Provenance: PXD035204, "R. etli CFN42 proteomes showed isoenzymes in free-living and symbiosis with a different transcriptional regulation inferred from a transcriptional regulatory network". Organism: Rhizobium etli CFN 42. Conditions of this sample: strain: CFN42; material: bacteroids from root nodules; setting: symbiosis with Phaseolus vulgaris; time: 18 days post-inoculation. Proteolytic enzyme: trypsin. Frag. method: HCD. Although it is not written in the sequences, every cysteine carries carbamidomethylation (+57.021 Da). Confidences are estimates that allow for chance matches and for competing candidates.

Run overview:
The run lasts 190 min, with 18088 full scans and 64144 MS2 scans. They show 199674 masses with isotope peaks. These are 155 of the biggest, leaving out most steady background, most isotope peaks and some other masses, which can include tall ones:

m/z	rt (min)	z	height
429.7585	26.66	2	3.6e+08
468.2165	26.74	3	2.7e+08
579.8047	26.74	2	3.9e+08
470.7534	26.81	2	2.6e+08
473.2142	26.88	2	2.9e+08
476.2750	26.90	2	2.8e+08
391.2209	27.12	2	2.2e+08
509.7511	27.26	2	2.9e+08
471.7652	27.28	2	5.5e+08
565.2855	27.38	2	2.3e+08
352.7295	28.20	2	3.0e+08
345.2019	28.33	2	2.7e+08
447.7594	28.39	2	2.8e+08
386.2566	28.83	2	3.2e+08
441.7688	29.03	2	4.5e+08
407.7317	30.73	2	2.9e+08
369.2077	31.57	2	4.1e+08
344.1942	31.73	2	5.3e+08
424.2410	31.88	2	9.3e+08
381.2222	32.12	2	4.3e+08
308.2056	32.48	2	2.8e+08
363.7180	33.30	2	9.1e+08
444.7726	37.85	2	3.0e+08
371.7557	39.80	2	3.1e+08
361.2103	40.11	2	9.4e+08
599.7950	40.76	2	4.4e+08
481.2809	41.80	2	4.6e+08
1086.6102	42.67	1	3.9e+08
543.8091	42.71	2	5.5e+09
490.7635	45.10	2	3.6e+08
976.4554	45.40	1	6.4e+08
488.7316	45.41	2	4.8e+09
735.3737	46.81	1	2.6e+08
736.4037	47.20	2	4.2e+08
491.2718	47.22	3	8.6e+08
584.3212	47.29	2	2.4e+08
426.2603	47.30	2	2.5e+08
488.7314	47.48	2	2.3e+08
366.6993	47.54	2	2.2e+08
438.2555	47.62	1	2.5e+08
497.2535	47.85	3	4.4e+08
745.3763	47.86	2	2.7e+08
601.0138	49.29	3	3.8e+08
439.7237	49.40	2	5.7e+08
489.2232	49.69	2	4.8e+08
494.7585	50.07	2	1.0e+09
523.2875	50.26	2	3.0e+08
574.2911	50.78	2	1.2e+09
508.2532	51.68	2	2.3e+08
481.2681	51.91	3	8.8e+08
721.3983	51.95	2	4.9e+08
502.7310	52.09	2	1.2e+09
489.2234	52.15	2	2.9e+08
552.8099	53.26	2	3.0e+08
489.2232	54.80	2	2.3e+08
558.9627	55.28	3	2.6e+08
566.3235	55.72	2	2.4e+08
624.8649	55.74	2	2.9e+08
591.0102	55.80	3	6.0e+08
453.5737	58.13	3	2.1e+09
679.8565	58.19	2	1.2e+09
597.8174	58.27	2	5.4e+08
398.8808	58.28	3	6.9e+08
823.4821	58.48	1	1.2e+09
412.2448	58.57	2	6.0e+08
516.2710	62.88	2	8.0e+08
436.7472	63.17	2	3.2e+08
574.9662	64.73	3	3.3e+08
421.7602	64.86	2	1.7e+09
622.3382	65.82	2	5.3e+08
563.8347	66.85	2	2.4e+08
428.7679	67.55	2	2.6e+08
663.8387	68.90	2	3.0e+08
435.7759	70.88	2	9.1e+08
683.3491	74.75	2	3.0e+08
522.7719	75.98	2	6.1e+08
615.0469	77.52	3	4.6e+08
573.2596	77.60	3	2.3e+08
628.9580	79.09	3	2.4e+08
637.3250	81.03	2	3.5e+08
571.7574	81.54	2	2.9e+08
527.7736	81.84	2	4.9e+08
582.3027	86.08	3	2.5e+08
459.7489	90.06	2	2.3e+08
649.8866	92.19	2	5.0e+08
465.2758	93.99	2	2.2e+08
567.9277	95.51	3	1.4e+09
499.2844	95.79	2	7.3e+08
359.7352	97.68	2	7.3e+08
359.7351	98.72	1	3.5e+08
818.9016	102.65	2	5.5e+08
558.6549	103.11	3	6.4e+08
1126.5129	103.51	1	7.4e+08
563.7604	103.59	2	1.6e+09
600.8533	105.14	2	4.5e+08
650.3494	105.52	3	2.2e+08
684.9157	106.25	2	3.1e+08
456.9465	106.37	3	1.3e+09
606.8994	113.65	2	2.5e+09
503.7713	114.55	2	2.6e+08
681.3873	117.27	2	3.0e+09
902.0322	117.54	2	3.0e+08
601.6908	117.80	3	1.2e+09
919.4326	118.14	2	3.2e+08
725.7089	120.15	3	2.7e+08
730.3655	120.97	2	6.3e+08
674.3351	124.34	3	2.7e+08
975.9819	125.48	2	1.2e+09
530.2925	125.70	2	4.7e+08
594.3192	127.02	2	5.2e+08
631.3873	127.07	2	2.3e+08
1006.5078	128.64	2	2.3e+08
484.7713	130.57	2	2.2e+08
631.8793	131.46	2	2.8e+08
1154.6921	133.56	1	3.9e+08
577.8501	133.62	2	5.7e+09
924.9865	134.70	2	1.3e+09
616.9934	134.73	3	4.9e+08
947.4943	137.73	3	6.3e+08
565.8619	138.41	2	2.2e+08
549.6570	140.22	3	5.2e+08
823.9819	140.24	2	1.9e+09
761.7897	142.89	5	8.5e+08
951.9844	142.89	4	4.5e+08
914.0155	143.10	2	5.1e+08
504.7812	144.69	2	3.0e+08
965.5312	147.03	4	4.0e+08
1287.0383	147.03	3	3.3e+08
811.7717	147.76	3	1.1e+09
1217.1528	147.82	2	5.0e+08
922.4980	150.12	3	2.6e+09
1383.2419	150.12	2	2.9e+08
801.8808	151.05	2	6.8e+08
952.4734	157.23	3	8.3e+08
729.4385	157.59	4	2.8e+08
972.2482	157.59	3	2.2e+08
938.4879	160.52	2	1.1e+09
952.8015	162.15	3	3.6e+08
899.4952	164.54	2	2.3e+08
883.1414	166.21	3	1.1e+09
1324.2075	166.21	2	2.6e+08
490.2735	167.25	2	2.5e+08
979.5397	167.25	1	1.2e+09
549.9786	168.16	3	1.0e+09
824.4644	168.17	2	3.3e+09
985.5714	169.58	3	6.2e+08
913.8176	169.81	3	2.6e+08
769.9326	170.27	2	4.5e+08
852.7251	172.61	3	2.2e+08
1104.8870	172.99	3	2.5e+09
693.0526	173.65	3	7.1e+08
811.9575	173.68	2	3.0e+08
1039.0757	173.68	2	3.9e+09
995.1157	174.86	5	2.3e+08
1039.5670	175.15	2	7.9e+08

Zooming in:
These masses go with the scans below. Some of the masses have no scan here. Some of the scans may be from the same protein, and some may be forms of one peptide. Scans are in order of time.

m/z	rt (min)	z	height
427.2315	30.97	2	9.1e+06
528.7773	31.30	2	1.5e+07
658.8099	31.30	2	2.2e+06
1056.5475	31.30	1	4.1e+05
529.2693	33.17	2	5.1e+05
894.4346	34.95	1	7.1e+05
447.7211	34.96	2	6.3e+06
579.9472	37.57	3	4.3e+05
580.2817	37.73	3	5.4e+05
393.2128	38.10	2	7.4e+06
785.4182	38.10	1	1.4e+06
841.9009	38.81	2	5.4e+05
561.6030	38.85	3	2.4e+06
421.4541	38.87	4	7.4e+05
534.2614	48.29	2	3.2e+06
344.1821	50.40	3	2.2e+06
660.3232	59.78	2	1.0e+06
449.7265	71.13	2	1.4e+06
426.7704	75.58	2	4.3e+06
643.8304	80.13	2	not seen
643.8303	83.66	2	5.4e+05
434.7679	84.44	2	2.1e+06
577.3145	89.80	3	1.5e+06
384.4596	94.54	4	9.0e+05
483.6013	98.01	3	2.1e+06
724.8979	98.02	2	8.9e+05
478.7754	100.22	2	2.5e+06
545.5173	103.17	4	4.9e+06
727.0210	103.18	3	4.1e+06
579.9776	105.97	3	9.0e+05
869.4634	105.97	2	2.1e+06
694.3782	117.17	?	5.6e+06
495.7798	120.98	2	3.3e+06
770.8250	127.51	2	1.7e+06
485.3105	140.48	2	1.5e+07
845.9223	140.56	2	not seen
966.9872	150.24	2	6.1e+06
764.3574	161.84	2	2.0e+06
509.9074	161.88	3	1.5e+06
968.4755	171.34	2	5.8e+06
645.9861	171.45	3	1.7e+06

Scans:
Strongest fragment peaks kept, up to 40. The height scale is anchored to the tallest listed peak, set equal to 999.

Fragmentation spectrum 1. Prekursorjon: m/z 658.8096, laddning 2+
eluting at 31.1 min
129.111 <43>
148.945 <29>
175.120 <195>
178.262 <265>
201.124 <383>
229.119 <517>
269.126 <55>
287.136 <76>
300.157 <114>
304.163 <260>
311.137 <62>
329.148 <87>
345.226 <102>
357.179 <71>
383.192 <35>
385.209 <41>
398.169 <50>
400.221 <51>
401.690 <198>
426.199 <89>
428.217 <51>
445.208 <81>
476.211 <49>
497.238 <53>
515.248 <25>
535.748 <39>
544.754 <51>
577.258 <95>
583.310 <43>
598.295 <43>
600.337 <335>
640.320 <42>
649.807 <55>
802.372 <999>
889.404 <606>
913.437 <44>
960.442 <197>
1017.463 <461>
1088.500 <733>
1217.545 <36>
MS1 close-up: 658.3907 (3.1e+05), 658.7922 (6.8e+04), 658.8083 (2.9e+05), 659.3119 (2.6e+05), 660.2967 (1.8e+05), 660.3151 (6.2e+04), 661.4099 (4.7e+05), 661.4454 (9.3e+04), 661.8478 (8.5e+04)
Assignments: y1 at 175.120, a2 at 201.124, b2 at 229.119, y2-NH3 at 287.136, b3 at 300.157, y2 at 304.163, int. EAGA at 329.148, b4 at 357.179, a5 at 400.221, y7++ at 401.690, b5 at 428.217, y8++ at 445.208, y4 at 476.211, b6-H2O at 497.238, b6 at 515.248, y11-H2O++ at 535.748, y11++ at 544.754, y5 at 577.258, p-H2O++ at 649.807, y7 at 802.372, y8 at 889.404, y9 at 960.442, y10 at 1017.463, y11 at 1088.500, y12 at 1217.545
ID: VEAGASPQTGDER
Reliability: 0.99
Other candidates: none close

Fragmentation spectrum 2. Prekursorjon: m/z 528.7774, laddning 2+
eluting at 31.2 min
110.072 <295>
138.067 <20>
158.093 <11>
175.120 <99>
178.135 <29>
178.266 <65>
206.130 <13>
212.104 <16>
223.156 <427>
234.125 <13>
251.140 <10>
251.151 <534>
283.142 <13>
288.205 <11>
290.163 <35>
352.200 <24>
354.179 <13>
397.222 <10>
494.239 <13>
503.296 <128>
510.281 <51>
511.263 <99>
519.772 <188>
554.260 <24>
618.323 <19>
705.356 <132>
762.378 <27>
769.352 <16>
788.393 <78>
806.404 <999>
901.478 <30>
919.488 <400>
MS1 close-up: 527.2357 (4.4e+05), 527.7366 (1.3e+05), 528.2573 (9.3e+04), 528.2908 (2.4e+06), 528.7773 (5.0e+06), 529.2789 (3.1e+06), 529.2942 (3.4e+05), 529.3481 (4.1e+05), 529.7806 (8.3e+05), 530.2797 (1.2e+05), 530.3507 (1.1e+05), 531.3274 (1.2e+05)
Assignments: Imm-H at 110.072, y1-NH3 at 158.093, y1 at 175.120, a2 at 223.156, b2 at 251.151, y2 at 288.205, b3 at 352.200, y4 at 503.296, p-H2O++ at 519.772, b5 at 554.260, y5 at 618.323, y6 at 705.356, b7 at 769.352, y7-H2O at 788.393, y7 at 806.404, y8-H2O at 901.478, y8 at 919.488
ID: HLTSDSQLR
Reliability: 0.99
Other candidates: none close

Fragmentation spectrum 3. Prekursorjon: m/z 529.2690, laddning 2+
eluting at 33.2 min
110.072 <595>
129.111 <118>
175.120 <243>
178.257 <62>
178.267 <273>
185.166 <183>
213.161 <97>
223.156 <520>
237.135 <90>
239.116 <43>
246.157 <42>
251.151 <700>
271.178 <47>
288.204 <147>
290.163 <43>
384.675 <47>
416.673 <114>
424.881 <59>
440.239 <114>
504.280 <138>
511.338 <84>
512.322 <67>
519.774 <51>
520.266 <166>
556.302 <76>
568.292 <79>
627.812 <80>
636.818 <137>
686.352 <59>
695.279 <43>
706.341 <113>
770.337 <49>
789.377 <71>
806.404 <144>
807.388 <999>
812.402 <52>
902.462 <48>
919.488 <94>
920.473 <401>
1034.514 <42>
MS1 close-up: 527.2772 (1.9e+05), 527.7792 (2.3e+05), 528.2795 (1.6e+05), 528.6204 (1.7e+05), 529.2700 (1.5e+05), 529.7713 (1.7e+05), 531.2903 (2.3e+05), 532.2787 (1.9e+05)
Compared with scan 2, this peptide measures about 0.98 Da heavier. The peaks in common include scan 2's b2, y1 and y2. Moved by the same mass: scan 2's b7 to 770.337, y4 to 504.280, y6 to 706.341, y7 to 807.388, y8 to 920.473.
Assignments: Imm-H at 110.072, y1 at 175.120, a2 at 223.156, b2 at 251.151, y2-NH3 at 271.178, y2 at 288.204, y4 at 504.280, p-H2O++ at 520.266, y6 at 706.341, b7 at 770.337, y7-H2O at 789.377, y7 at 807.388, y8-H2O at 902.462, y8 at 920.473
ID: HLTSDSQ[Deamidated]LR
Reliability: 0.98
Other candidates: none close

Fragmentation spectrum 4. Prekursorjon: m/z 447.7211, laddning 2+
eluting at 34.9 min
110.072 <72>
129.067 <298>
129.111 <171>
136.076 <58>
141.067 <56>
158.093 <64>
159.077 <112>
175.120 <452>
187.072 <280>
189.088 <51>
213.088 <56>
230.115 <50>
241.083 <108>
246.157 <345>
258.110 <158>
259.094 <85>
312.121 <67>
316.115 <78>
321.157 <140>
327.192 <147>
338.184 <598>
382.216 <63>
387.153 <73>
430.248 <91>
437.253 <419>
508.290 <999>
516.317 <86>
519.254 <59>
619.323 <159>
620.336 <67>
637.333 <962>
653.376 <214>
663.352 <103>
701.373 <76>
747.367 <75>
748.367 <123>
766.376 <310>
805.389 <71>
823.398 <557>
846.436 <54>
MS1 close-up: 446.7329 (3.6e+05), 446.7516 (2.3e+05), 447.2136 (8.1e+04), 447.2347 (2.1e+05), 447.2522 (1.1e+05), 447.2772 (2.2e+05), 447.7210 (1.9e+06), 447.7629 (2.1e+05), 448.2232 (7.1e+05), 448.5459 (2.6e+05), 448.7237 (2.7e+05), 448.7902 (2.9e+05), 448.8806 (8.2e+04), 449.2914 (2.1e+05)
Assignments: b2 at 129.067, Imm-Y at 136.076, y1-NH3 at 158.093, int. GE-CO at 159.077, y1 at 175.120, int. GE at 187.072, a3 at 230.115, int. EE-H2O at 241.083, b3 at 258.110, int. EE at 259.094, int. GEE at 316.115, y2-NH3 at 321.157, y2 at 338.184, b4 at 387.153, y3 at 437.253, y4 at 508.290, y5-H2O at 619.323, y5 at 637.333, y6-H2O at 748.367, y6 at 766.376, y7-H2O at 805.389, y7 at 823.398
ID: AGEEAVYR
Reliability: 0.99
Other candidates: none close

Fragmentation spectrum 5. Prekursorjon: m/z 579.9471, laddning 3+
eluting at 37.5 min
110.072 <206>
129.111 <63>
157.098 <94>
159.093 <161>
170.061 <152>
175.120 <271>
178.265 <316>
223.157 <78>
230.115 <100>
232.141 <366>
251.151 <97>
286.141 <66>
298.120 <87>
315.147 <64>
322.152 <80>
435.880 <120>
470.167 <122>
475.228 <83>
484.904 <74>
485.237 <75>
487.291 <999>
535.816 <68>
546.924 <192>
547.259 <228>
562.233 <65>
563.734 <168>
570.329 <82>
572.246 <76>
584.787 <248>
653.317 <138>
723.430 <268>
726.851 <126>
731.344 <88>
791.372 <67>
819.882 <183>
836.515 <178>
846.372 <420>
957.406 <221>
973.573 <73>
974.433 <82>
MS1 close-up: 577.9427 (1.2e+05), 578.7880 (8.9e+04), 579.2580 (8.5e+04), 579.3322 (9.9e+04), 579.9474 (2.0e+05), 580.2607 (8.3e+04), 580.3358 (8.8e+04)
Assignments: Imm-H at 110.072, b2 at 157.098, y1 at 175.120, y2 at 232.141, b3 at 286.141, y11+++ at 484.904, y11+++ M+1 at 485.237, y13+++ at 546.924, y13+++ M+1 at 547.259, y9++ at 584.787, y10++ at 653.317, y11++ at 726.851, y12++ at 791.372, y13++ at 819.882
ID: VGEFHYLHHDRDGR
Reliability: 0.99
Other candidates: none close

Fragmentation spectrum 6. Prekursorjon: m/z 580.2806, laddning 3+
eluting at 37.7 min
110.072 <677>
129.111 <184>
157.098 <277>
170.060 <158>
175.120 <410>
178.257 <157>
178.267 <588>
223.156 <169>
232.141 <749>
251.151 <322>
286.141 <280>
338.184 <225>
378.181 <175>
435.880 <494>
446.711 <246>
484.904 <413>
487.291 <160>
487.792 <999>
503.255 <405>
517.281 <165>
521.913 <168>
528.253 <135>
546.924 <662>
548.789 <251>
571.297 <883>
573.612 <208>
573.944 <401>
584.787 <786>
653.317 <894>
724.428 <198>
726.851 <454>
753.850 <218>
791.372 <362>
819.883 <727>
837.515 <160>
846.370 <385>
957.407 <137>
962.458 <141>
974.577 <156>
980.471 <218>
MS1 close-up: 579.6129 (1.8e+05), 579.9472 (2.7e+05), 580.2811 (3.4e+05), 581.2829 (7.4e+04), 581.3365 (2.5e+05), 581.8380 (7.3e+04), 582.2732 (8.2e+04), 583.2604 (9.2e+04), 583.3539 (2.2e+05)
Assignments: Imm-H at 110.072, b2 at 157.098, y1 at 175.120, int. LH-CO at 223.156, y2 at 232.141, int. LH at 251.151, b3 at 286.141, y6++ at 378.181, y7++ at 446.711, y11+++ at 484.904, y8++ at 503.255, y13+++ at 546.924, p-H2O+++ at 573.944, y9++ at 584.787, y10++ at 653.317, y11++ at 726.851, b12++ at 753.850, y12++ at 791.372, y13++ at 819.883
ID: VGEFHYLHHDRDGR at M+1
Reliability: 0.99
Other candidates: none close

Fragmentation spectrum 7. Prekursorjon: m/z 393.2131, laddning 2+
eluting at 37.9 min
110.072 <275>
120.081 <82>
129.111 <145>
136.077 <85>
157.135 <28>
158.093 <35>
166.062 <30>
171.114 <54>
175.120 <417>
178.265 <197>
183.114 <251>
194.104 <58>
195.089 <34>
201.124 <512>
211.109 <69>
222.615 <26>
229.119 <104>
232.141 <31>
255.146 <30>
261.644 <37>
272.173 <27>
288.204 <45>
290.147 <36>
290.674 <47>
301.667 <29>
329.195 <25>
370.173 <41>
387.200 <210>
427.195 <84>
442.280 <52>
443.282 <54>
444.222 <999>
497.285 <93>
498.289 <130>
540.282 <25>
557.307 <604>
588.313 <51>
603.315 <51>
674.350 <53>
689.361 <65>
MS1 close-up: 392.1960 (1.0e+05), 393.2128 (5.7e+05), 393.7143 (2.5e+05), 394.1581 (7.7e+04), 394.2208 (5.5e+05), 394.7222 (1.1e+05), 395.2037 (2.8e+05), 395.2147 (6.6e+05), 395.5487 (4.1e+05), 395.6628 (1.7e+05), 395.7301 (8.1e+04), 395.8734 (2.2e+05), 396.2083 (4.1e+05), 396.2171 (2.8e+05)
Assignments: y1-NH3 at 158.093, int. IG at 171.114, y1 at 175.120, a2 at 201.124, b2-H2O at 211.109, y4++ at 222.615, b2 at 229.119, y2 at 290.147, y3-NH3 at 370.173, y3 at 387.200, y4-NH3 at 427.195, y4 at 444.222, y5-NH3 at 540.282, y5 at 557.307
ID: EVIGPDR
Reliability: 0.90
Other candidates: EVLGPDR [0.05]
The sequence fits with Ile and with Leu.

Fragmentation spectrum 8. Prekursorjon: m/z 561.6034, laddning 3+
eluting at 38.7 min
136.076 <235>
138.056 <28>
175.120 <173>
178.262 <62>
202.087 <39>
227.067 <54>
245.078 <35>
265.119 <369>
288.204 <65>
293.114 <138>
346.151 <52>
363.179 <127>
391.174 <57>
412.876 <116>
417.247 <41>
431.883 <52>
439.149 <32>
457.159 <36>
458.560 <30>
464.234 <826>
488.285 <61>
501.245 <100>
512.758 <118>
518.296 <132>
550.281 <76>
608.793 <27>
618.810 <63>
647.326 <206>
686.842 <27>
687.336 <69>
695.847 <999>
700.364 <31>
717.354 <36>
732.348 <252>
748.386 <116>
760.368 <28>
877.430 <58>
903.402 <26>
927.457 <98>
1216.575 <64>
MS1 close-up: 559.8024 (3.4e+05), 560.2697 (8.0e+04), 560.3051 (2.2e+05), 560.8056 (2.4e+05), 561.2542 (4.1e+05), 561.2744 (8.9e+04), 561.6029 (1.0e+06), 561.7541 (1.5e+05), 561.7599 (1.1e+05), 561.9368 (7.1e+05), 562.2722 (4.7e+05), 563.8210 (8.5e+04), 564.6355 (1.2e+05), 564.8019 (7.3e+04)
Assignments: Imm-Y at 136.076, y1 at 175.120, a2 at 265.119, b2 at 293.114, y11+++ at 431.883, y12+++ at 464.234, y4 at 488.285, y9++ at 550.281, y10++ at 618.810, y11++ at 647.326, y12-H2O++ at 686.842, y12-NH3++ at 687.336, y12++ at 695.847, y6 at 700.364, y13++ at 760.368
ID: YEPGHNERPDVVDR
Reliability: 0.99
Other candidates: none close
Likely co-fragmented peptide: EDETETEIR [z=2] - b2 at 245.078, y2 at 288.204, y3 at 417.247, y4 at 518.296, y6 at 748.386, y7 at 877.430

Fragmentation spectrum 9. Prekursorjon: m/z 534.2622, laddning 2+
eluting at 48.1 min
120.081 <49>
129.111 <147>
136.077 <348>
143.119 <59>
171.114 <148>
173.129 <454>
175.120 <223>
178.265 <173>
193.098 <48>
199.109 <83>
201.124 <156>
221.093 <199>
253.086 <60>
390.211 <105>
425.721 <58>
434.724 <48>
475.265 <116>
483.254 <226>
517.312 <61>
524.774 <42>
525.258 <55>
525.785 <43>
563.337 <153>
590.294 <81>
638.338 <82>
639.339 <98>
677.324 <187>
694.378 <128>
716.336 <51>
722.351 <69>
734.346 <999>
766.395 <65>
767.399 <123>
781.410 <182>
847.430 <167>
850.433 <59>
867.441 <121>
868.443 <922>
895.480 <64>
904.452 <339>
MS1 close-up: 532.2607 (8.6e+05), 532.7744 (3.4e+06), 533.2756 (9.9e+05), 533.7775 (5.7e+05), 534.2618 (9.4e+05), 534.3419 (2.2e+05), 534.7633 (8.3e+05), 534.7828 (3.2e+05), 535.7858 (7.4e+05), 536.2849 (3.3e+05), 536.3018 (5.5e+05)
Assignments: Imm-Y at 136.077, int. GI-CO at 143.119, int. GI at 171.114, y1 at 175.120, a2 at 193.098, b2 at 221.093, y4 at 475.265, p-H2O++ at 525.258, y5 at 590.294, y6 at 677.324, y7-H2O at 716.336, y7 at 734.346, y8 at 847.430, y9 at 904.452
ID: YGIGSDSNVR
Reliability: 0.99
Other candidates: none close

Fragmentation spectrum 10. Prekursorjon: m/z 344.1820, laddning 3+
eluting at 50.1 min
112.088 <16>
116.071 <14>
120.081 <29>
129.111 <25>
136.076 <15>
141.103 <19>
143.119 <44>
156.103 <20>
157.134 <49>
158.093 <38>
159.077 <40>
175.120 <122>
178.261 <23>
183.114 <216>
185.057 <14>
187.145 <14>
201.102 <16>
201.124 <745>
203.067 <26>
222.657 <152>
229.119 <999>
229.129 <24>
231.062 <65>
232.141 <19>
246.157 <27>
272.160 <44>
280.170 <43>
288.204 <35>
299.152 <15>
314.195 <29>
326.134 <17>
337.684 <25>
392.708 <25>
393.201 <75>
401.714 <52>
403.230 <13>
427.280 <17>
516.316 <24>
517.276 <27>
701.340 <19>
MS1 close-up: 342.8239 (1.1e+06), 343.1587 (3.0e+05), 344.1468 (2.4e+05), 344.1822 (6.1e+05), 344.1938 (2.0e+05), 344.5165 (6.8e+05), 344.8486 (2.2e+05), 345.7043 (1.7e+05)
Assignments: Imm-R-NH3 at 112.088, y1-NH3 at 158.093, y1 at 175.120, a2 at 201.124, int. DD-CO at 203.067, y3++ at 222.657, b2 at 229.119, int. DD at 231.062, y4++ at 280.170, y2-NH3 at 314.195, y5++ at 337.684, y6-H2O++ at 392.708, y6-NH3++ at 393.201, y6++ at 401.714, y3-NH3 at 427.280
ID: DLQDDIRR
Reliability: 0.99
Other candidates: none close

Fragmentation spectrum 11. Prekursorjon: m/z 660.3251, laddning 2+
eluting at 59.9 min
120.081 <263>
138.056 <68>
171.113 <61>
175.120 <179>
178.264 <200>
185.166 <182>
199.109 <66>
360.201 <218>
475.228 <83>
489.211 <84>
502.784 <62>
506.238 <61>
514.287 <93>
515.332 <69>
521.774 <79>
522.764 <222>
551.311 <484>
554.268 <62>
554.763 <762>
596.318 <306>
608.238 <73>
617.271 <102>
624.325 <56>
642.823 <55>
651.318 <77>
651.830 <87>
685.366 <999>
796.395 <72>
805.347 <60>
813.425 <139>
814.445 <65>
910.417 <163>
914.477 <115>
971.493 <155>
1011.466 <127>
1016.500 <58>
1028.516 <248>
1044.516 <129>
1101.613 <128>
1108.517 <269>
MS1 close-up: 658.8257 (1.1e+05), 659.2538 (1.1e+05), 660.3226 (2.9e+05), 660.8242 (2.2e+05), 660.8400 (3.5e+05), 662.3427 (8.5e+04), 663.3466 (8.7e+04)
Assignments: Imm-F at 120.081, y1 at 175.120, y3 at 360.201, y4 at 475.228, b6-H2O at 489.211, b7-H2O at 617.271, p-H2O++ at 651.318, y6 at 685.366, y7-NH3 at 796.395, y7 at 813.425, y8 at 914.477, y9 at 971.493, y10 at 1028.516
ID: SGFGGTQPIDGQR
Reliability: 0.99
Other candidates: none close

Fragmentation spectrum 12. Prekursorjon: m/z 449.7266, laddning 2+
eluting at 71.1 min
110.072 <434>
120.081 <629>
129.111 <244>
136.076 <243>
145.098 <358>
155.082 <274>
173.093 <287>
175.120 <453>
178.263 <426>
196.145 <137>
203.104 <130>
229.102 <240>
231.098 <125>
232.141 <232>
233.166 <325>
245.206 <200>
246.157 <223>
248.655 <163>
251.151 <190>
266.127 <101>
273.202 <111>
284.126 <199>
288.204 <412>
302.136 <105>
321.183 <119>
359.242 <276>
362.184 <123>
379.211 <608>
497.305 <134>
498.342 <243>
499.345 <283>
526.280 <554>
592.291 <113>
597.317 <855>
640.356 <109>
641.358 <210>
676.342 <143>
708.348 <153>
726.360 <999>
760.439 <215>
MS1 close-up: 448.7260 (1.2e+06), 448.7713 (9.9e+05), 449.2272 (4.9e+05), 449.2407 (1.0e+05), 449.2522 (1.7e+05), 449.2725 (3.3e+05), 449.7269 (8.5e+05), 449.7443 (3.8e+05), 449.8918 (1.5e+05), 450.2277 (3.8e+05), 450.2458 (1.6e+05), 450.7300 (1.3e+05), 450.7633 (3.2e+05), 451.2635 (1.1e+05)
Assignments: Imm-F at 120.081, a2 at 145.098, b2-H2O at 155.082, b2 at 173.093, y1 at 175.120, int. TE-CO at 203.104, int. TE at 231.098, y2 at 232.141, b3-H2O at 284.126, b3 at 302.136, y3-NH3 at 362.184, y3 at 379.211, y4 at 526.280, y5 at 597.317, y6-H2O at 708.348, y6 at 726.360
ID: ATEAFFGR
Reliability: 0.99
Other candidates: none close

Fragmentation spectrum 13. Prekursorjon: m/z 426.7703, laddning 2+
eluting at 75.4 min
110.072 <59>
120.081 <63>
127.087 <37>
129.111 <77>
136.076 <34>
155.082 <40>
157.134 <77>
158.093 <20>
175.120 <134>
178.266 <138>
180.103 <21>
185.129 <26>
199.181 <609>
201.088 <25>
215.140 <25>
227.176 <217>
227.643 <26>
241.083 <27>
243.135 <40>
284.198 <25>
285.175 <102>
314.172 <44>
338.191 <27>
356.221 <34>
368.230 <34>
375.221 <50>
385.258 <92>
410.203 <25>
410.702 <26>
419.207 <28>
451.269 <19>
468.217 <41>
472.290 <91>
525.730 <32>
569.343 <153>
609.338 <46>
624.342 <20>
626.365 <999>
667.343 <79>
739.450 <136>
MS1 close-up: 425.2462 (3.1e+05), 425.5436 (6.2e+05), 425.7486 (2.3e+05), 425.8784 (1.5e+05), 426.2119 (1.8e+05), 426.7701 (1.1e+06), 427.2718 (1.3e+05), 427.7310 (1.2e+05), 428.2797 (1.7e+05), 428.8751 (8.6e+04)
Assignments: int. GP-CO at 127.087, int. GP at 155.082, y1-NH3 at 158.093, y1 at 175.120, a2 at 199.181, b2 at 227.176, y4-H2O++ at 227.643, b3 at 284.198, y5++ at 285.175, y3-NH3 at 368.230, y3 at 385.258, y4 at 472.290, y5 at 569.343, y6-NH3 at 609.338, y6 at 626.365, y7 at 739.450
ID: LLGPSPIR
Reliability: 0.99
Other candidates: none close

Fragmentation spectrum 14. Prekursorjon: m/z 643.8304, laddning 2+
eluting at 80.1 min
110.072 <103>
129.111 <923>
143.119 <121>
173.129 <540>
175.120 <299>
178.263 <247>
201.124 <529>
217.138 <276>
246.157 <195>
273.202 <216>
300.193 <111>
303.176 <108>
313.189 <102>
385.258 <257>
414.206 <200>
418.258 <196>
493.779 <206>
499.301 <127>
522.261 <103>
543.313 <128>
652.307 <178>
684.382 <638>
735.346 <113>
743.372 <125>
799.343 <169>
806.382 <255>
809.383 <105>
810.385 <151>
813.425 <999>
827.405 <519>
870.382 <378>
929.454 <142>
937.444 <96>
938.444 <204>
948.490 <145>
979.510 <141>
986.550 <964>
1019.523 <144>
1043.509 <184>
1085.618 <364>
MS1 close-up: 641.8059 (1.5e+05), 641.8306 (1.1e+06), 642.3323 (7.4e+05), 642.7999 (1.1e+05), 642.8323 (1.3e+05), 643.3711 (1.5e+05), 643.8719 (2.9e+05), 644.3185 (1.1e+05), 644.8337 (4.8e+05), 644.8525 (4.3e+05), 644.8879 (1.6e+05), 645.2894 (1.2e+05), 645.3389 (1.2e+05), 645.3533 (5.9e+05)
Assignments: a2 at 143.119, y1 at 175.120, b4 at 313.189, y8++ at 414.206, y8-H2O at 809.383, y8-NH3 at 810.385, y8 at 827.405
ID: GLAAFPPSGEQGR
Reliability: 0.90
Other candidates: none close

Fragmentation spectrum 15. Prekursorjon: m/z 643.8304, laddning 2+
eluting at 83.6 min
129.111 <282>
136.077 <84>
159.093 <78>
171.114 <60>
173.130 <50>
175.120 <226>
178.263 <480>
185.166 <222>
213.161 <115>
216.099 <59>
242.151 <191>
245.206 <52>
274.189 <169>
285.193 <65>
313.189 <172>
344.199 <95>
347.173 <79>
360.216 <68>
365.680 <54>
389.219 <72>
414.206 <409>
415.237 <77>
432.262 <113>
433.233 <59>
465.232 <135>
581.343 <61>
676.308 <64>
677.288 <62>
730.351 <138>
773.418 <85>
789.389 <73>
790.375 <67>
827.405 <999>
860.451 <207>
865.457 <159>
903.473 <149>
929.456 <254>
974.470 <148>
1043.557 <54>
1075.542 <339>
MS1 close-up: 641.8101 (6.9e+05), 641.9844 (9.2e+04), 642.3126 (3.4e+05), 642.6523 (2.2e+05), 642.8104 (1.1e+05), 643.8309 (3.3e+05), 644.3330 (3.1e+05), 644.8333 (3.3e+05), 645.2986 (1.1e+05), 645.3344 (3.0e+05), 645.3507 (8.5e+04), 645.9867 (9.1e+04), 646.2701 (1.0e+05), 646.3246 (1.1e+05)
Same precursor as scan 14, but 3 min later. Recurring here: that scan's b4, y1, y8 and y8++.
Assignments: b2 at 171.114, y1 at 175.120, b3 at 242.151, a4 at 285.193, b4 at 313.189, y7++ at 365.680, y8++ at 414.206, y7 at 730.351, y8 at 827.405, y9 at 974.470
ID: GLAAFPPSGEQGR
Reliability: 0.99
Other candidates: none close
Likely co-fragmented peptide: LVSQSGDVIDVR [z=2] - b2 at 213.161, y2 at 274.189, y3 at 389.219, y7 at 773.418, y8 at 860.451, y10 at 1075.542

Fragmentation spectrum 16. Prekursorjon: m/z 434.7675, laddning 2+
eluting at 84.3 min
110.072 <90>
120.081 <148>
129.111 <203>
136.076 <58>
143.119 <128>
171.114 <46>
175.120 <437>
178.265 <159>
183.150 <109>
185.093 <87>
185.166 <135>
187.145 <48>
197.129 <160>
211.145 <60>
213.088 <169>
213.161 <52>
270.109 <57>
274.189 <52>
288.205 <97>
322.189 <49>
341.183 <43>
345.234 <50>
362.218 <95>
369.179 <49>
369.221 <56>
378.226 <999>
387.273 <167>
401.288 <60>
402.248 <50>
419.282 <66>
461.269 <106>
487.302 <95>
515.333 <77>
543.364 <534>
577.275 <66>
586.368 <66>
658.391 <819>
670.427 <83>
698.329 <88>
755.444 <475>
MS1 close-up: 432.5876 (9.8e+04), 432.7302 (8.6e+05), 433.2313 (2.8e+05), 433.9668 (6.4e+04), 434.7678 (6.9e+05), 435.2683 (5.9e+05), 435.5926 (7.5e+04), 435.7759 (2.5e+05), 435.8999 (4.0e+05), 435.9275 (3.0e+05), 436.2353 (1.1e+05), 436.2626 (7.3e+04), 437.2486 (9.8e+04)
Assignments: y1 at 175.120, a2 at 183.150, int. PD-CO at 185.093, int. VL-CO at 185.166, b2 at 211.145, int. PD at 213.088, int. VL at 213.161, int. PDG at 270.109, y2 at 274.189, int. PDGV at 369.179, y7-H2O++ at 369.221, y7++ at 378.226, y3 at 387.273, y5 at 543.364, y6 at 658.391, y7 at 755.444
ID: LPDGVLVR
Reliability: 0.99
Other candidates: none close

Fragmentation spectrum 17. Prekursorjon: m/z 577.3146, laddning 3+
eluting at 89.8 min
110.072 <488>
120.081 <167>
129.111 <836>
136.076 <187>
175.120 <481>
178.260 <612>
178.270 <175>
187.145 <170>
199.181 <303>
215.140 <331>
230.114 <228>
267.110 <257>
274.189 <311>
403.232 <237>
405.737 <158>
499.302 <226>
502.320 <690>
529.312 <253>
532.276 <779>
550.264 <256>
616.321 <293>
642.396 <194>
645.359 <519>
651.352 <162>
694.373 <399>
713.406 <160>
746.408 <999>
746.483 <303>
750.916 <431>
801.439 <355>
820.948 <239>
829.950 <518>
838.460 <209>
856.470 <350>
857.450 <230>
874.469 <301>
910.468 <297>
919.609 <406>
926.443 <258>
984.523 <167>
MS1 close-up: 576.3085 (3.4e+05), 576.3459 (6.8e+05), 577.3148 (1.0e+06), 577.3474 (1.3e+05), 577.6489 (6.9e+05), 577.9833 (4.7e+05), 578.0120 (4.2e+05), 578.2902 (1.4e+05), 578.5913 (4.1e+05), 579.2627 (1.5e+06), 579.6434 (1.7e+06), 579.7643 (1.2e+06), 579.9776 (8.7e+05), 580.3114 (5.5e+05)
Assignments: Imm-Y at 136.076, y1 at 175.120, int. TL-CO at 187.145, int. TL at 215.140, b3 at 230.114, y2 at 274.189, y3 at 403.232, b5 at 499.302, y4 at 532.276, y10++ at 616.321, y5 at 645.359, y11++ at 694.373, y6 at 746.408, y12++ at 750.916, y13++ at 801.439, y14-H2O++ at 820.948, y14++ at 829.950, b8-H2O at 838.460, b8 at 856.470, y7 at 874.469, b9 at 984.523
ID: AGTLRPPYQTIEEVR
Reliability: 0.99
Other candidates: none close

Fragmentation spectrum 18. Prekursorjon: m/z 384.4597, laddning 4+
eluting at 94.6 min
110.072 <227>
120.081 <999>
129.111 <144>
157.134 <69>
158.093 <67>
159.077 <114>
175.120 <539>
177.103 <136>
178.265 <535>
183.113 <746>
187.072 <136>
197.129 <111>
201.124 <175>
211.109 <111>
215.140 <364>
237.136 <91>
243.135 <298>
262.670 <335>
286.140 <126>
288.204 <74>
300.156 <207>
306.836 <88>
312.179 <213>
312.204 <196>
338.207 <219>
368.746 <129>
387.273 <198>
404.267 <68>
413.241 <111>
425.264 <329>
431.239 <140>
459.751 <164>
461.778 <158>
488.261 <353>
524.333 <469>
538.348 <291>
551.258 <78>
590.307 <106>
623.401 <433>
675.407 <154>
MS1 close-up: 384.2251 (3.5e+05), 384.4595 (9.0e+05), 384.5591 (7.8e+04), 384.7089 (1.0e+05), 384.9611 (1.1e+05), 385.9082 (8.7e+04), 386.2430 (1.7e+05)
Assignments: Imm-H at 110.072, Imm-F at 120.081, y1-NH3 at 158.093, int. GE-CO at 159.077, y1 at 175.120, int. GE at 187.072, a2 at 215.140, b2 at 243.135, int. EIG at 300.156, y8+++ at 306.836, y2 at 312.179, y5++ at 338.207, b4 at 413.241, y3 at 425.264, y7++ at 431.239, y8++ at 459.751, y9++ at 488.261, y4 at 538.348, y11++ at 590.307, y5 at 675.407
ID: LEIGFGGGEHLIHR
Reliability: 0.99
Other candidates: none close

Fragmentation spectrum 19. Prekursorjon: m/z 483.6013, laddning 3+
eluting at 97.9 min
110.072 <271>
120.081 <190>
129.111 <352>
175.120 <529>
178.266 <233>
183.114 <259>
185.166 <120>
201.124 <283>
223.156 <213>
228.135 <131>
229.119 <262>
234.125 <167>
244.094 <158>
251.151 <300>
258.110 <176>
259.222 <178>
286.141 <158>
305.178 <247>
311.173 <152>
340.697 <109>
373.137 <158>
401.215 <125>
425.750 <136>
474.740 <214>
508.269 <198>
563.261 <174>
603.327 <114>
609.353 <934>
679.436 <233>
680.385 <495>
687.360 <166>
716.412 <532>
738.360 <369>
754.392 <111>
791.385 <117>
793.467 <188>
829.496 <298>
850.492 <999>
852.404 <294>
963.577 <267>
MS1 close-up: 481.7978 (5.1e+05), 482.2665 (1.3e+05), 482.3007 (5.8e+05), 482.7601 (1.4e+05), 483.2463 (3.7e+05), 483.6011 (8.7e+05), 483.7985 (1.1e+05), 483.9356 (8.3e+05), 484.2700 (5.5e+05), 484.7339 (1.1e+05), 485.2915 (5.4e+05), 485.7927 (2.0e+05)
Assignments: Imm-H at 110.072, y1 at 175.120, a2 at 201.124, b2 at 229.119, int. DGA at 244.094, int. GAE at 258.110, b3 at 286.141, y5++ at 305.178, y6++ at 340.697, int. DGAE at 373.137, y8++ at 425.750, y5 at 609.353, y6 at 680.385, y7 at 793.467, y8 at 850.492, y9 at 963.577
ID: LDGAELGLAPHSLR
Reliability: 0.99
Other candidates: none close

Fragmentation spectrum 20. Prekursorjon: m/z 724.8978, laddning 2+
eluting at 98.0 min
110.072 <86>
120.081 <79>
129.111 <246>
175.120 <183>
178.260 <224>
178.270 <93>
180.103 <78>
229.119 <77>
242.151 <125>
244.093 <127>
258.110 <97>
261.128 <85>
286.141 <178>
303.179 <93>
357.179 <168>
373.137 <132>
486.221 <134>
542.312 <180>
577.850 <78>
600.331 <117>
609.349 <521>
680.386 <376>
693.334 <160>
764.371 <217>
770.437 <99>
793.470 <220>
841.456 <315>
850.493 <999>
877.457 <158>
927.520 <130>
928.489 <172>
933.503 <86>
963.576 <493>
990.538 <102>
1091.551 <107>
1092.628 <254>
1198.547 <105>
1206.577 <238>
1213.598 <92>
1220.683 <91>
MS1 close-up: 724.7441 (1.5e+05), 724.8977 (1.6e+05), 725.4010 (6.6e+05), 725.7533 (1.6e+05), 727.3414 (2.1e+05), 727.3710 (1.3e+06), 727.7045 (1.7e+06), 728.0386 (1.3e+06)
The same neutral mass as scan 19, at another charge and at about the same time. The peaks in common include that scan's b2, b3, y1, y5, y6, y7, y8 and y9.
Assignments: Imm-H at 110.072, y1 at 175.120, b2 at 229.119, int. GLA at 242.151, int. DGA at 244.093, int. GAE at 258.110, b3 at 286.141, b4 at 357.179, int. DGAE at 373.137, b5 at 486.221, y5 at 609.349, y6 at 680.386, y7 at 793.470, y8 at 850.493, y9 at 963.576, y10 at 1092.628, y12 at 1220.683
ID: LDGAELGLAPHSLR
Reliability: 0.99
Other candidates: none close

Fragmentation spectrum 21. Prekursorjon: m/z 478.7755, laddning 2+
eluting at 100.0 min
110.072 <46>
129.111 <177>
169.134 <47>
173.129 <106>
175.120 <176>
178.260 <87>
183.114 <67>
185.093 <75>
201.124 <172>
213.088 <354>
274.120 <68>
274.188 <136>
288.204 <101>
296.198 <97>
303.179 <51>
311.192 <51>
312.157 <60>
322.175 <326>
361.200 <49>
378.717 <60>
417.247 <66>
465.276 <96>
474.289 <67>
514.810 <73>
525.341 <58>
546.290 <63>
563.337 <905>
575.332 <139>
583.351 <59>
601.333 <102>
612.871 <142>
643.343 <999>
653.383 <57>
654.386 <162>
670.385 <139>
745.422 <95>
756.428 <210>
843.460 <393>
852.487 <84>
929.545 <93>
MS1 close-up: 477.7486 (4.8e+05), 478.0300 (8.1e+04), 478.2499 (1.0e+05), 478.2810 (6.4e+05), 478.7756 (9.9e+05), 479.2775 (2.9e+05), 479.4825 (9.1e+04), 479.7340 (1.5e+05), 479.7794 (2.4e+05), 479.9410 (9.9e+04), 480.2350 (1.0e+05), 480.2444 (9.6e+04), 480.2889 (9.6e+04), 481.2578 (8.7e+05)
Assignments: a2 at 173.129, y1 at 175.120, b2-H2O at 183.114, b2 at 201.124, y2 at 288.204, b3-H2O at 296.198, y5++ at 322.175, y6++ at 378.717, y3 at 417.247, y4 at 546.290, y5 at 643.343, y6 at 756.428, y7 at 843.460
ID: ISLPEELR
Reliability: 0.99
Other candidates: none close

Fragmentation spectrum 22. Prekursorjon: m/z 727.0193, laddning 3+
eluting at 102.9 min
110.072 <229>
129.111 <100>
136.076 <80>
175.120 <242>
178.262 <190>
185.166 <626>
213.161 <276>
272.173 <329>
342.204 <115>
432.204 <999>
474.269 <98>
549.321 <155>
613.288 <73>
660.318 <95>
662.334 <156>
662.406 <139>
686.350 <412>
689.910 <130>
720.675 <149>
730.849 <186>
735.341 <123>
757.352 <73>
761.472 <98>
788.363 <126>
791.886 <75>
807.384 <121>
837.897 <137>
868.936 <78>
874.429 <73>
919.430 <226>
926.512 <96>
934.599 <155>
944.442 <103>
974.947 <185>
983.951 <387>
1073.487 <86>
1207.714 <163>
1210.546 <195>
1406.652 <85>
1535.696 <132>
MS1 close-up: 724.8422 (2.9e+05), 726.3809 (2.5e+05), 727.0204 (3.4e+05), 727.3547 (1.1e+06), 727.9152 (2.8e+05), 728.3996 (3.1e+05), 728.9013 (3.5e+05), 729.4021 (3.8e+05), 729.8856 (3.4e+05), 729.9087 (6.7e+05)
Assignments: Imm-H at 110.072, Imm-Y at 136.076, y1 at 175.120, a2 at 185.166, b2 at 213.161, b3 at 342.204, y3 at 432.204, y14+++ at 613.288, y5 at 660.318, y11++ at 730.849, y12++ at 788.363, y6 at 807.384, y13++ at 837.897, b14++ at 874.429, y14++ at 919.430, y7 at 944.442, y15-H2O++ at 974.947, y15++ at 983.951, y8 at 1073.487, y9 at 1210.546
ID: VIEYVDHLHEHFLDPCR
Reliability: 0.99
Other candidates: none close

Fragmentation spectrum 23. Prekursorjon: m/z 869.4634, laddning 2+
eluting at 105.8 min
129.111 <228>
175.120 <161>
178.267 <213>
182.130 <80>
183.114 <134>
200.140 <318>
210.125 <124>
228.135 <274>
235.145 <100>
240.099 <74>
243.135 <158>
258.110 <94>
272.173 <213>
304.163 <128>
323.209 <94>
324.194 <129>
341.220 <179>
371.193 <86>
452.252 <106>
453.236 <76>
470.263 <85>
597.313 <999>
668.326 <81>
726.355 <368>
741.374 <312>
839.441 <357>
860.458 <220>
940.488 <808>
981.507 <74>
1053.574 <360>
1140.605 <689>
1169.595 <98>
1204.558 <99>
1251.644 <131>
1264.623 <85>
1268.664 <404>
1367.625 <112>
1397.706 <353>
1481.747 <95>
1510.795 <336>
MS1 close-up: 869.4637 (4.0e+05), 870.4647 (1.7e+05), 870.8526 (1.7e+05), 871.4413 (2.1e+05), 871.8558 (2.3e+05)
Assignments: y1 at 175.120, a2 at 200.140, b2-H2O at 210.125, b2 at 228.135, int. EQ-H2O at 240.099, int. LE at 243.135, int. EQ at 258.110, y2 at 272.173, b3-H2O at 323.209, b3-NH3 at 324.194, b3 at 341.220, int. LEQ at 371.193, b4-H2O at 452.252, b4-NH3 at 453.236, b4 at 470.263, y5 at 597.313, b6-NH3 at 668.326, y6 at 726.355, y7 at 839.441, p-H2O++ at 860.458, y8 at 940.488, y9 at 1053.574, y10 at 1140.605, y11-NH3 at 1251.644, y11 at 1268.664, y12 at 1397.706, y13 at 1510.795
ID: QVLEQSLTLEPNNPR
Reliability: 0.99
Other candidates: none close

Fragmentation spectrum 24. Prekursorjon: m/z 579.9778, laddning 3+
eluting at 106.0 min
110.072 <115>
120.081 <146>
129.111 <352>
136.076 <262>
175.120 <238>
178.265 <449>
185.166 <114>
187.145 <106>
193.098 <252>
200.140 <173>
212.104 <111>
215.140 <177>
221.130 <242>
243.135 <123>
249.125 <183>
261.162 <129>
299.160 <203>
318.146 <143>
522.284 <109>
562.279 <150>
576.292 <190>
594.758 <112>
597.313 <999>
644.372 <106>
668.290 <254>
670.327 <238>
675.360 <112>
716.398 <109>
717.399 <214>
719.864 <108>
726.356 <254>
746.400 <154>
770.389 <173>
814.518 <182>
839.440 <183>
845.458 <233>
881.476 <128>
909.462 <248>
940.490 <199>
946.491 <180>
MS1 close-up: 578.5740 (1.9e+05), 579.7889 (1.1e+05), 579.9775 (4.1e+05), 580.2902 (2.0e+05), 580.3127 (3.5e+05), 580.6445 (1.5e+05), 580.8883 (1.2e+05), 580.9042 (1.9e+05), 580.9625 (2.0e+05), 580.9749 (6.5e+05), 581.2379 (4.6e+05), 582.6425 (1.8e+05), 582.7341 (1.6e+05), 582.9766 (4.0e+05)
Same neutral mass as scan 23, in a different charge state and at about the same time. Shared peaks include scan 23's y1, y5, y6, y7 and y8.
Assignments: y1 at 175.120, a2 at 200.140, y5++ at 299.160, y5 at 597.313, y6 at 726.356, y7 at 839.440, b8-H2O at 881.476, y8 at 940.490
ID: QVLEQSLTLEPNNPR
Reliability: 0.90
Other candidates: none close

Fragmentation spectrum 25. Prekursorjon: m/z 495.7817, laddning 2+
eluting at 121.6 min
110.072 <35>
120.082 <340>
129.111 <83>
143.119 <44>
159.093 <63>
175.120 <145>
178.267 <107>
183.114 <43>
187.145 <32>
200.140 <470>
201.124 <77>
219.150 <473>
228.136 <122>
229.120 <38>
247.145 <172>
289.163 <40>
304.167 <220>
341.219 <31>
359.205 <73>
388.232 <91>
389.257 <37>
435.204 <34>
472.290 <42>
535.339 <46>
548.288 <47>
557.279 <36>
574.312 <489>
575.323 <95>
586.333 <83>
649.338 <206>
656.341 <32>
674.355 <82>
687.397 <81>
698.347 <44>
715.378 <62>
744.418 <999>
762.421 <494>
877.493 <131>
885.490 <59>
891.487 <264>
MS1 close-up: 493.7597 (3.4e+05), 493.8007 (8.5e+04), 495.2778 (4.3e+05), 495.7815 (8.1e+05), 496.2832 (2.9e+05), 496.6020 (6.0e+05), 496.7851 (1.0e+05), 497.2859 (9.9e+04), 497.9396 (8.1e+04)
Assignments: Imm-F at 120.082, Imm-W at 159.093, y1 at 175.120, a2 at 219.150, b2 at 247.145, y2 at 289.163, b3 at 304.167, y3 at 388.232, y4 at 574.312, y5 at 687.397, y6 at 744.418, y7 at 891.487
ID: VFGIWVNR
Reliability: 0.99
Other candidates: none close
Likely co-fragmented peptide: NILTLMER [z=2] - b2 at 228.136, b3 at 341.219, y3 at 435.204, y4 at 548.288, y5 at 649.338, y6 at 762.421

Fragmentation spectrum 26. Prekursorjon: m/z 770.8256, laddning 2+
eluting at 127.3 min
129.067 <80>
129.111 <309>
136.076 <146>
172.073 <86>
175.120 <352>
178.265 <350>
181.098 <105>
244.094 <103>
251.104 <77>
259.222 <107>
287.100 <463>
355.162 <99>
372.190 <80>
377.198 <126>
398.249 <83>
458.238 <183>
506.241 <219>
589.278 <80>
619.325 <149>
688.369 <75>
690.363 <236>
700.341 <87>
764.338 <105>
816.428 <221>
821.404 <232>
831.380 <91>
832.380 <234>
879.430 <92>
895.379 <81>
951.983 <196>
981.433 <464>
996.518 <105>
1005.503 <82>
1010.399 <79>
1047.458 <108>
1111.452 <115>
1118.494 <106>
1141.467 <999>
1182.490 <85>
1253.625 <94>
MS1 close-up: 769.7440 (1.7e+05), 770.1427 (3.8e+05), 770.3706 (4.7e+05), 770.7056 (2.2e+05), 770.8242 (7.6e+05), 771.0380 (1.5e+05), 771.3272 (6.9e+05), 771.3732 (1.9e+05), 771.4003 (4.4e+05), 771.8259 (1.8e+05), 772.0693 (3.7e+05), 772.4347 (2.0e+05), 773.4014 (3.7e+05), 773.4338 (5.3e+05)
Assignments: b2 at 172.073, y1 at 175.120, b3 at 287.100, y3 at 377.198, y4 at 506.241, y5 at 619.325, y6 at 690.363, y7 at 821.404, y8 at 981.433, y9 at 1141.467
ID: GNDICCMAIEAMR
Reliability: 0.99
Other candidates: none close
Likely co-fragmented peptide: IPSAVGYQPTLATDMGQM[Oxidation]QER [z=3] - b7 at 688.369, y6 at 764.338, b8 at 816.428, y7 at 895.379, y9 at 1111.452, y10 at 1182.490

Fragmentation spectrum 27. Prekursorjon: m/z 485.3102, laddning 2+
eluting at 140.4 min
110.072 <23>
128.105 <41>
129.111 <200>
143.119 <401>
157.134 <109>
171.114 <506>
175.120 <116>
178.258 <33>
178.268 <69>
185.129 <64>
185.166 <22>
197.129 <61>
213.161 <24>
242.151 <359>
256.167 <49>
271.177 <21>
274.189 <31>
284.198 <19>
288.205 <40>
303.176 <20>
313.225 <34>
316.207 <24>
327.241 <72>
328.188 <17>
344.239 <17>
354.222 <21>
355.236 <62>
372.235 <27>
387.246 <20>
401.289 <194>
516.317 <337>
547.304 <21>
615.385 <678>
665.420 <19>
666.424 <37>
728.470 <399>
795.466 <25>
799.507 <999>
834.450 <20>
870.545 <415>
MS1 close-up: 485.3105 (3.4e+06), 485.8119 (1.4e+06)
Assignments: a2 at 143.119, int. AL-CO at 157.134, b2 at 171.114, y1 at 175.120, int. AL at 185.129, int. LV-CO at 185.166, int. LV at 213.161, b3 at 242.151, int. AAL at 256.167, y2-NH3 at 271.177, int. ALV at 284.198, y2 at 288.205, a4 at 327.241, int. LVD at 328.188, b4 at 355.236, y3 at 401.289, y4 at 516.317, y5 at 615.385, y6 at 728.470, y7 at 799.507, y8 at 870.545
ID: VAALVDLLR
Reliability: 0.99
Other candidates: none close

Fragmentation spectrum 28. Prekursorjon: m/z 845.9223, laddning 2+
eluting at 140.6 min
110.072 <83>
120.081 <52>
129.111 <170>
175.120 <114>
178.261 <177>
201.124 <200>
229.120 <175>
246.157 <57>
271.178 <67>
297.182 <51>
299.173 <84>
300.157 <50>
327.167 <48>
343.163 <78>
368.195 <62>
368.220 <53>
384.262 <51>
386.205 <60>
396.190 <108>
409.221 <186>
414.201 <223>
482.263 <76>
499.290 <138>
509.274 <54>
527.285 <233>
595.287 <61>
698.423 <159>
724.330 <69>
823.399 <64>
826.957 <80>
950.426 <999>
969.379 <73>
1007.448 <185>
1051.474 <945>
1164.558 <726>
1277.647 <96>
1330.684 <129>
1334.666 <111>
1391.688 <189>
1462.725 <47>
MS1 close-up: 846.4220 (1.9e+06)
Assignments: y1 at 175.120, a2 at 201.124, b2 at 229.120, y2 at 246.157, int. LAGG at 299.173, b3 at 300.157, a5 at 386.205, b5-H2O at 396.190, y3 at 409.221, b5 at 414.201, a6 at 499.290, b6-H2O at 509.274, b6 at 527.285, y5 at 595.287, y6 at 724.330, y8 at 950.426, y9 at 1051.474, y10 at 1164.558, y11 at 1277.647, y12 at 1334.666, y13 at 1391.688, y14 at 1462.725
ID: DLAGGLITPEEADYAR
Reliability: 0.99
Other candidates: none close

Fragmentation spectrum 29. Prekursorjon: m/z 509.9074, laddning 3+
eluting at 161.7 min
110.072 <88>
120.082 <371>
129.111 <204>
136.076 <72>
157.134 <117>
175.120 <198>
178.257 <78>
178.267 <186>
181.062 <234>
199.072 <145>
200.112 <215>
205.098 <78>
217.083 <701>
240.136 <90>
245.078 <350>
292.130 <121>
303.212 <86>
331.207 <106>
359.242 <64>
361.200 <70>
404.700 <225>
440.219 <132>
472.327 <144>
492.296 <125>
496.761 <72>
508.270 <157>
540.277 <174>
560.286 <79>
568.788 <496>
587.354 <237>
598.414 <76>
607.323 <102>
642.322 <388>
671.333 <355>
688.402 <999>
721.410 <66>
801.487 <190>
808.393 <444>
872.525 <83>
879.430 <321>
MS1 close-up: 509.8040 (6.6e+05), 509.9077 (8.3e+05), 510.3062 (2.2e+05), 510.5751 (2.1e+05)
Assignments: Imm-H at 110.072, Imm-F at 120.082, Imm-Y at 136.076, y1 at 175.120, int. FG at 205.098, a2 at 217.083, b2 at 245.078, int. FGS at 292.130, y2 at 361.200, y5++ at 404.700, y6++ at 440.219, y7++ at 496.761, y3 at 508.270, y8++ at 540.277, y9++ at 568.788, y10++ at 642.322, y4 at 671.333, y5 at 808.393, y6 at 879.430
ID: DEFGSLAHYFWR
Reliability: 0.99
Other candidates: none close

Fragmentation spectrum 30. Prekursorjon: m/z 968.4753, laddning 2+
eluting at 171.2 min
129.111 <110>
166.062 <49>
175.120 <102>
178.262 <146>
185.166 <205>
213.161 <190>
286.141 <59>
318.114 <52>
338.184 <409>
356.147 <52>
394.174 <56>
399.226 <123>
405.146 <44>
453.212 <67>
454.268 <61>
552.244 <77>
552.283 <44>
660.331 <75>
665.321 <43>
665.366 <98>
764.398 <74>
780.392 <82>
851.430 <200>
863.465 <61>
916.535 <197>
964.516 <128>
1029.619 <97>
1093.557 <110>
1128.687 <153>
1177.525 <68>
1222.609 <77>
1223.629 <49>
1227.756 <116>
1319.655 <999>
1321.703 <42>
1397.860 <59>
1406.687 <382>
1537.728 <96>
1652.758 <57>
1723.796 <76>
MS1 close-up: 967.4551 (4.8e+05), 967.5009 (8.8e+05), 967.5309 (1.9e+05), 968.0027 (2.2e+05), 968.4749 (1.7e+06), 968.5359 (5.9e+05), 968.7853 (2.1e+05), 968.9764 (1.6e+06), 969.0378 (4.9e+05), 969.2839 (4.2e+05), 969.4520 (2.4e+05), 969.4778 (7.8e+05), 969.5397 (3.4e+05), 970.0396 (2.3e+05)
Assignments: y1 at 175.120, a2 at 185.166, b2 at 213.161, int. VAD at 286.141, int. ADM at 318.114, y2 at 338.184, int. PEE at 356.147, b4 at 399.226, int. ADMS at 405.146, y3 at 453.212, y4 at 552.283, y11++ at 660.331, y5 at 665.366, y6 at 780.392, y7 at 851.430, y8 at 964.516, y9 at 1093.557, y10 at 1222.609, y11 at 1319.655, y12 at 1406.687, y13 at 1537.728, y14 at 1652.758, y15 at 1723.796
ID: LVADMSPEEIADIVDYR
Reliability: 0.99
Other candidates: none close

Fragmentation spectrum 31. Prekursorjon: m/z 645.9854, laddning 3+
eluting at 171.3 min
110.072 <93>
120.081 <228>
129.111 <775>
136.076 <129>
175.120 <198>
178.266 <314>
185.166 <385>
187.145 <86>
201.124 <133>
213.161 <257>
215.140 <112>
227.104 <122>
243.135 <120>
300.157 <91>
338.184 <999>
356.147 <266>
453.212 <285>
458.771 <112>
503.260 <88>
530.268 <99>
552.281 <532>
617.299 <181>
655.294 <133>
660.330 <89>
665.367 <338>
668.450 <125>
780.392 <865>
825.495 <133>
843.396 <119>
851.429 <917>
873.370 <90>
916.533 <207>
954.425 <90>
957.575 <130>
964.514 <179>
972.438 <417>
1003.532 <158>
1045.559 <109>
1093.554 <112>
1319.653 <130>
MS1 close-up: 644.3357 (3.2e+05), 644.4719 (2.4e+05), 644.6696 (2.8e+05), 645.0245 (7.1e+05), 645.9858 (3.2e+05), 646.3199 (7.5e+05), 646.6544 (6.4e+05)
The same neutral mass as scan 30, in a different charge state and at about the same time. The peaks in common include scan 30's y4, y5, y6, y7, y8, y9, y11 and y11++.
Assignments: Imm-Y at 136.076, y1 at 175.120, a2 at 185.166, b2 at 213.161, int. EI-CO at 215.140, int. PE at 227.104, int. EI at 243.135, int. IAD at 300.157, y2 at 338.184, int. PEE at 356.147, y3 at 453.212, b5 at 530.268, y4 at 552.281, b6 at 617.299, int. PEEIAD at 655.294, y11++ at 660.330, y5 at 665.367, y6 at 780.392, b8 at 843.396, y7 at 851.429, b9-H2O at 954.425, y8 at 964.514, b9 at 972.438, y9 at 1093.554, y11 at 1319.653
ID: LVADMSPEEIADIVDYR
Reliability: 0.99
Other candidates: none close

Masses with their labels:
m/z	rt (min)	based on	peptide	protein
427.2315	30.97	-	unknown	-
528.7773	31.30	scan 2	HLTSDSQLR	Probable mandelate racemase protein (Q2JZW8)
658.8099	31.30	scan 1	VEAGASPQTGDER	Probable cytosine deaminase protein (Q2K069)
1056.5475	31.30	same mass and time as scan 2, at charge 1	HLTSDSQLR	Probable mandelate racemase protein (Q2JZW8)
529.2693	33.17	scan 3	HLTSDSQ[Deamidated]LR	Probable mandelate racemase protein (Q2JZW8)
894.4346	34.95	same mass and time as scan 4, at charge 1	AGEEAVYR	cycH
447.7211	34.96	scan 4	AGEEAVYR	cycH
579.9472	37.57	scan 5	VGEFHYLHHDRDGR	Probable cytosine deaminase protein (Q2K069)
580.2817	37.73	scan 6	VGEFHYLHHDRDGR at M+1	Probable cytosine deaminase protein (Q2K069)
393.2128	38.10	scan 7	EVIGPDR	Probable mandelate racemase protein (Q2JZW8)
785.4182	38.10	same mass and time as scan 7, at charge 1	EVIGPDR	Probable mandelate racemase protein (Q2JZW8)
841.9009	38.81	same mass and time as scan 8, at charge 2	YEPGHNERPDVVDR	tag
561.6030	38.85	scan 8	YEPGHNERPDVVDR	tag
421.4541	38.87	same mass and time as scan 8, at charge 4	YEPGHNERPDVVDR	tag
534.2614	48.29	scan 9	YGIGSDSNVR	Probable cytosine deaminase protein (Q2K069)
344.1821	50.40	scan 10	DLQDDIRR	Probable mandelate racemase protein (Q2JZW8)
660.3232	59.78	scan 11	SGFGGTQPIDGQR	Probable cytosine deaminase protein (Q2K069)
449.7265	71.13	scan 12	ATEAFFGR	trmB
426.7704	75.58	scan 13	LLGPSPIR	cycH
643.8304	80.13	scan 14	GLAAFPPSGEQGR	cycH
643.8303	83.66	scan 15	GLAAFPPSGEQGR	cycH
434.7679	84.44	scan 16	LPDGVLVR	Probable acetyltransferase protein (Q2K6D4)
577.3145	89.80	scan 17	AGTLRPPYQTIEEVR	Probable acetyltransferase protein (Q2K6D4)
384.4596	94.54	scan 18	LEIGFGGGEHLIHR	trmB
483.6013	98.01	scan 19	LDGAELGLAPHSLR	Probable cytosine deaminase protein (Q2K069)
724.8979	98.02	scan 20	LDGAELGLAPHSLR	Probable cytosine deaminase protein (Q2K069)
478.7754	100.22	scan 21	ISLPEELR	Probable cytosine deaminase protein (Q2K069)
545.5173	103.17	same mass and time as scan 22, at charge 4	VIEYVDHLHEHFLDPCR	Probable mandelate racemase protein (Q2JZW8)
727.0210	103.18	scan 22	VIEYVDHLHEHFLDPCR	Probable mandelate racemase protein (Q2JZW8)
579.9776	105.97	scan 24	QVLEQSLTLEPNNPR	cycH
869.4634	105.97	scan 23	QVLEQSLTLEPNNPR	cycH
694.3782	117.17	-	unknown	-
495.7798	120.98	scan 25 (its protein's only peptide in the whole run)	VFGIWVNR	Hypothetical conserved protein (Q2KCR5) (rests on one peptide)
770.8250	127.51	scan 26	GNDICCMAIEAMR	Probable mandelate racemase protein (Q2JZW8)
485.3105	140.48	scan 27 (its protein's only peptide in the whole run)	VAALVDLLR	Hypothetical conserved protein (Q2KAT8) (rests on one peptide)
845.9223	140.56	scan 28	DLAGGLITPEEADYAR	cycH
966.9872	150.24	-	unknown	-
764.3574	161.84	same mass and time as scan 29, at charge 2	DEFGSLAHYFWR	tag
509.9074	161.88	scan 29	DEFGSLAHYFWR	tag
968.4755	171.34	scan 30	LVADMSPEEIADIVDYR	Probable mandelate racemase protein (Q2JZW8)
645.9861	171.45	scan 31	LVADMSPEEIADIVDYR	Probable mandelate racemase protein (Q2JZW8)

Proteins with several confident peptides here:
- Scans 1, 5, 6, 9, 11, 19, 20 and 21: 6 peptides of Probable cytosine deaminase protein (RHE_PE00074, Q2K069). These scans cover residues 31-43, 115-128, 161-173, 196-209 and 314-331 of its 448 residues.
- Scans 2, 3, 7, 10, 22, 26, 30 and 31: 6 peptides of Probable mandelate racemase protein (RHE_PE00430, Q2JZW8). These scans cover residues 58-70, 91-99, 134-150, 223-230, 236-242 and 379-395 of its 425 residues.
- Scans 4, 13, 14, 15, 23, 24 and 28: 5 peptides of Cytochrome-c-type biogenesis protein (cycH, Q2KAP2). These scans cover residues 34-41, 50-65, 180-187, 209-223 and 346-358 of its 376 residues.
- Scans 8 and 29: 2 peptides of DNA-3-methyladenine glycosylase I protein (tag, Q2KC10). These scans cover residues 119-144 of its 209 residues.
- Scans 12 and 18: 2 peptides of tRNA (guanine-N(7)-)-methyltransferase (trmB, Q2KD95). These scans cover residues 7-14 and 60-73 of its 230 residues.
- Scans 16 and 17: 2 peptides of Probable acetyltransferase protein (RHE_CH02834, Q2K6D4). These scans cover residues 15-22 and 43-57 of its 178 residues.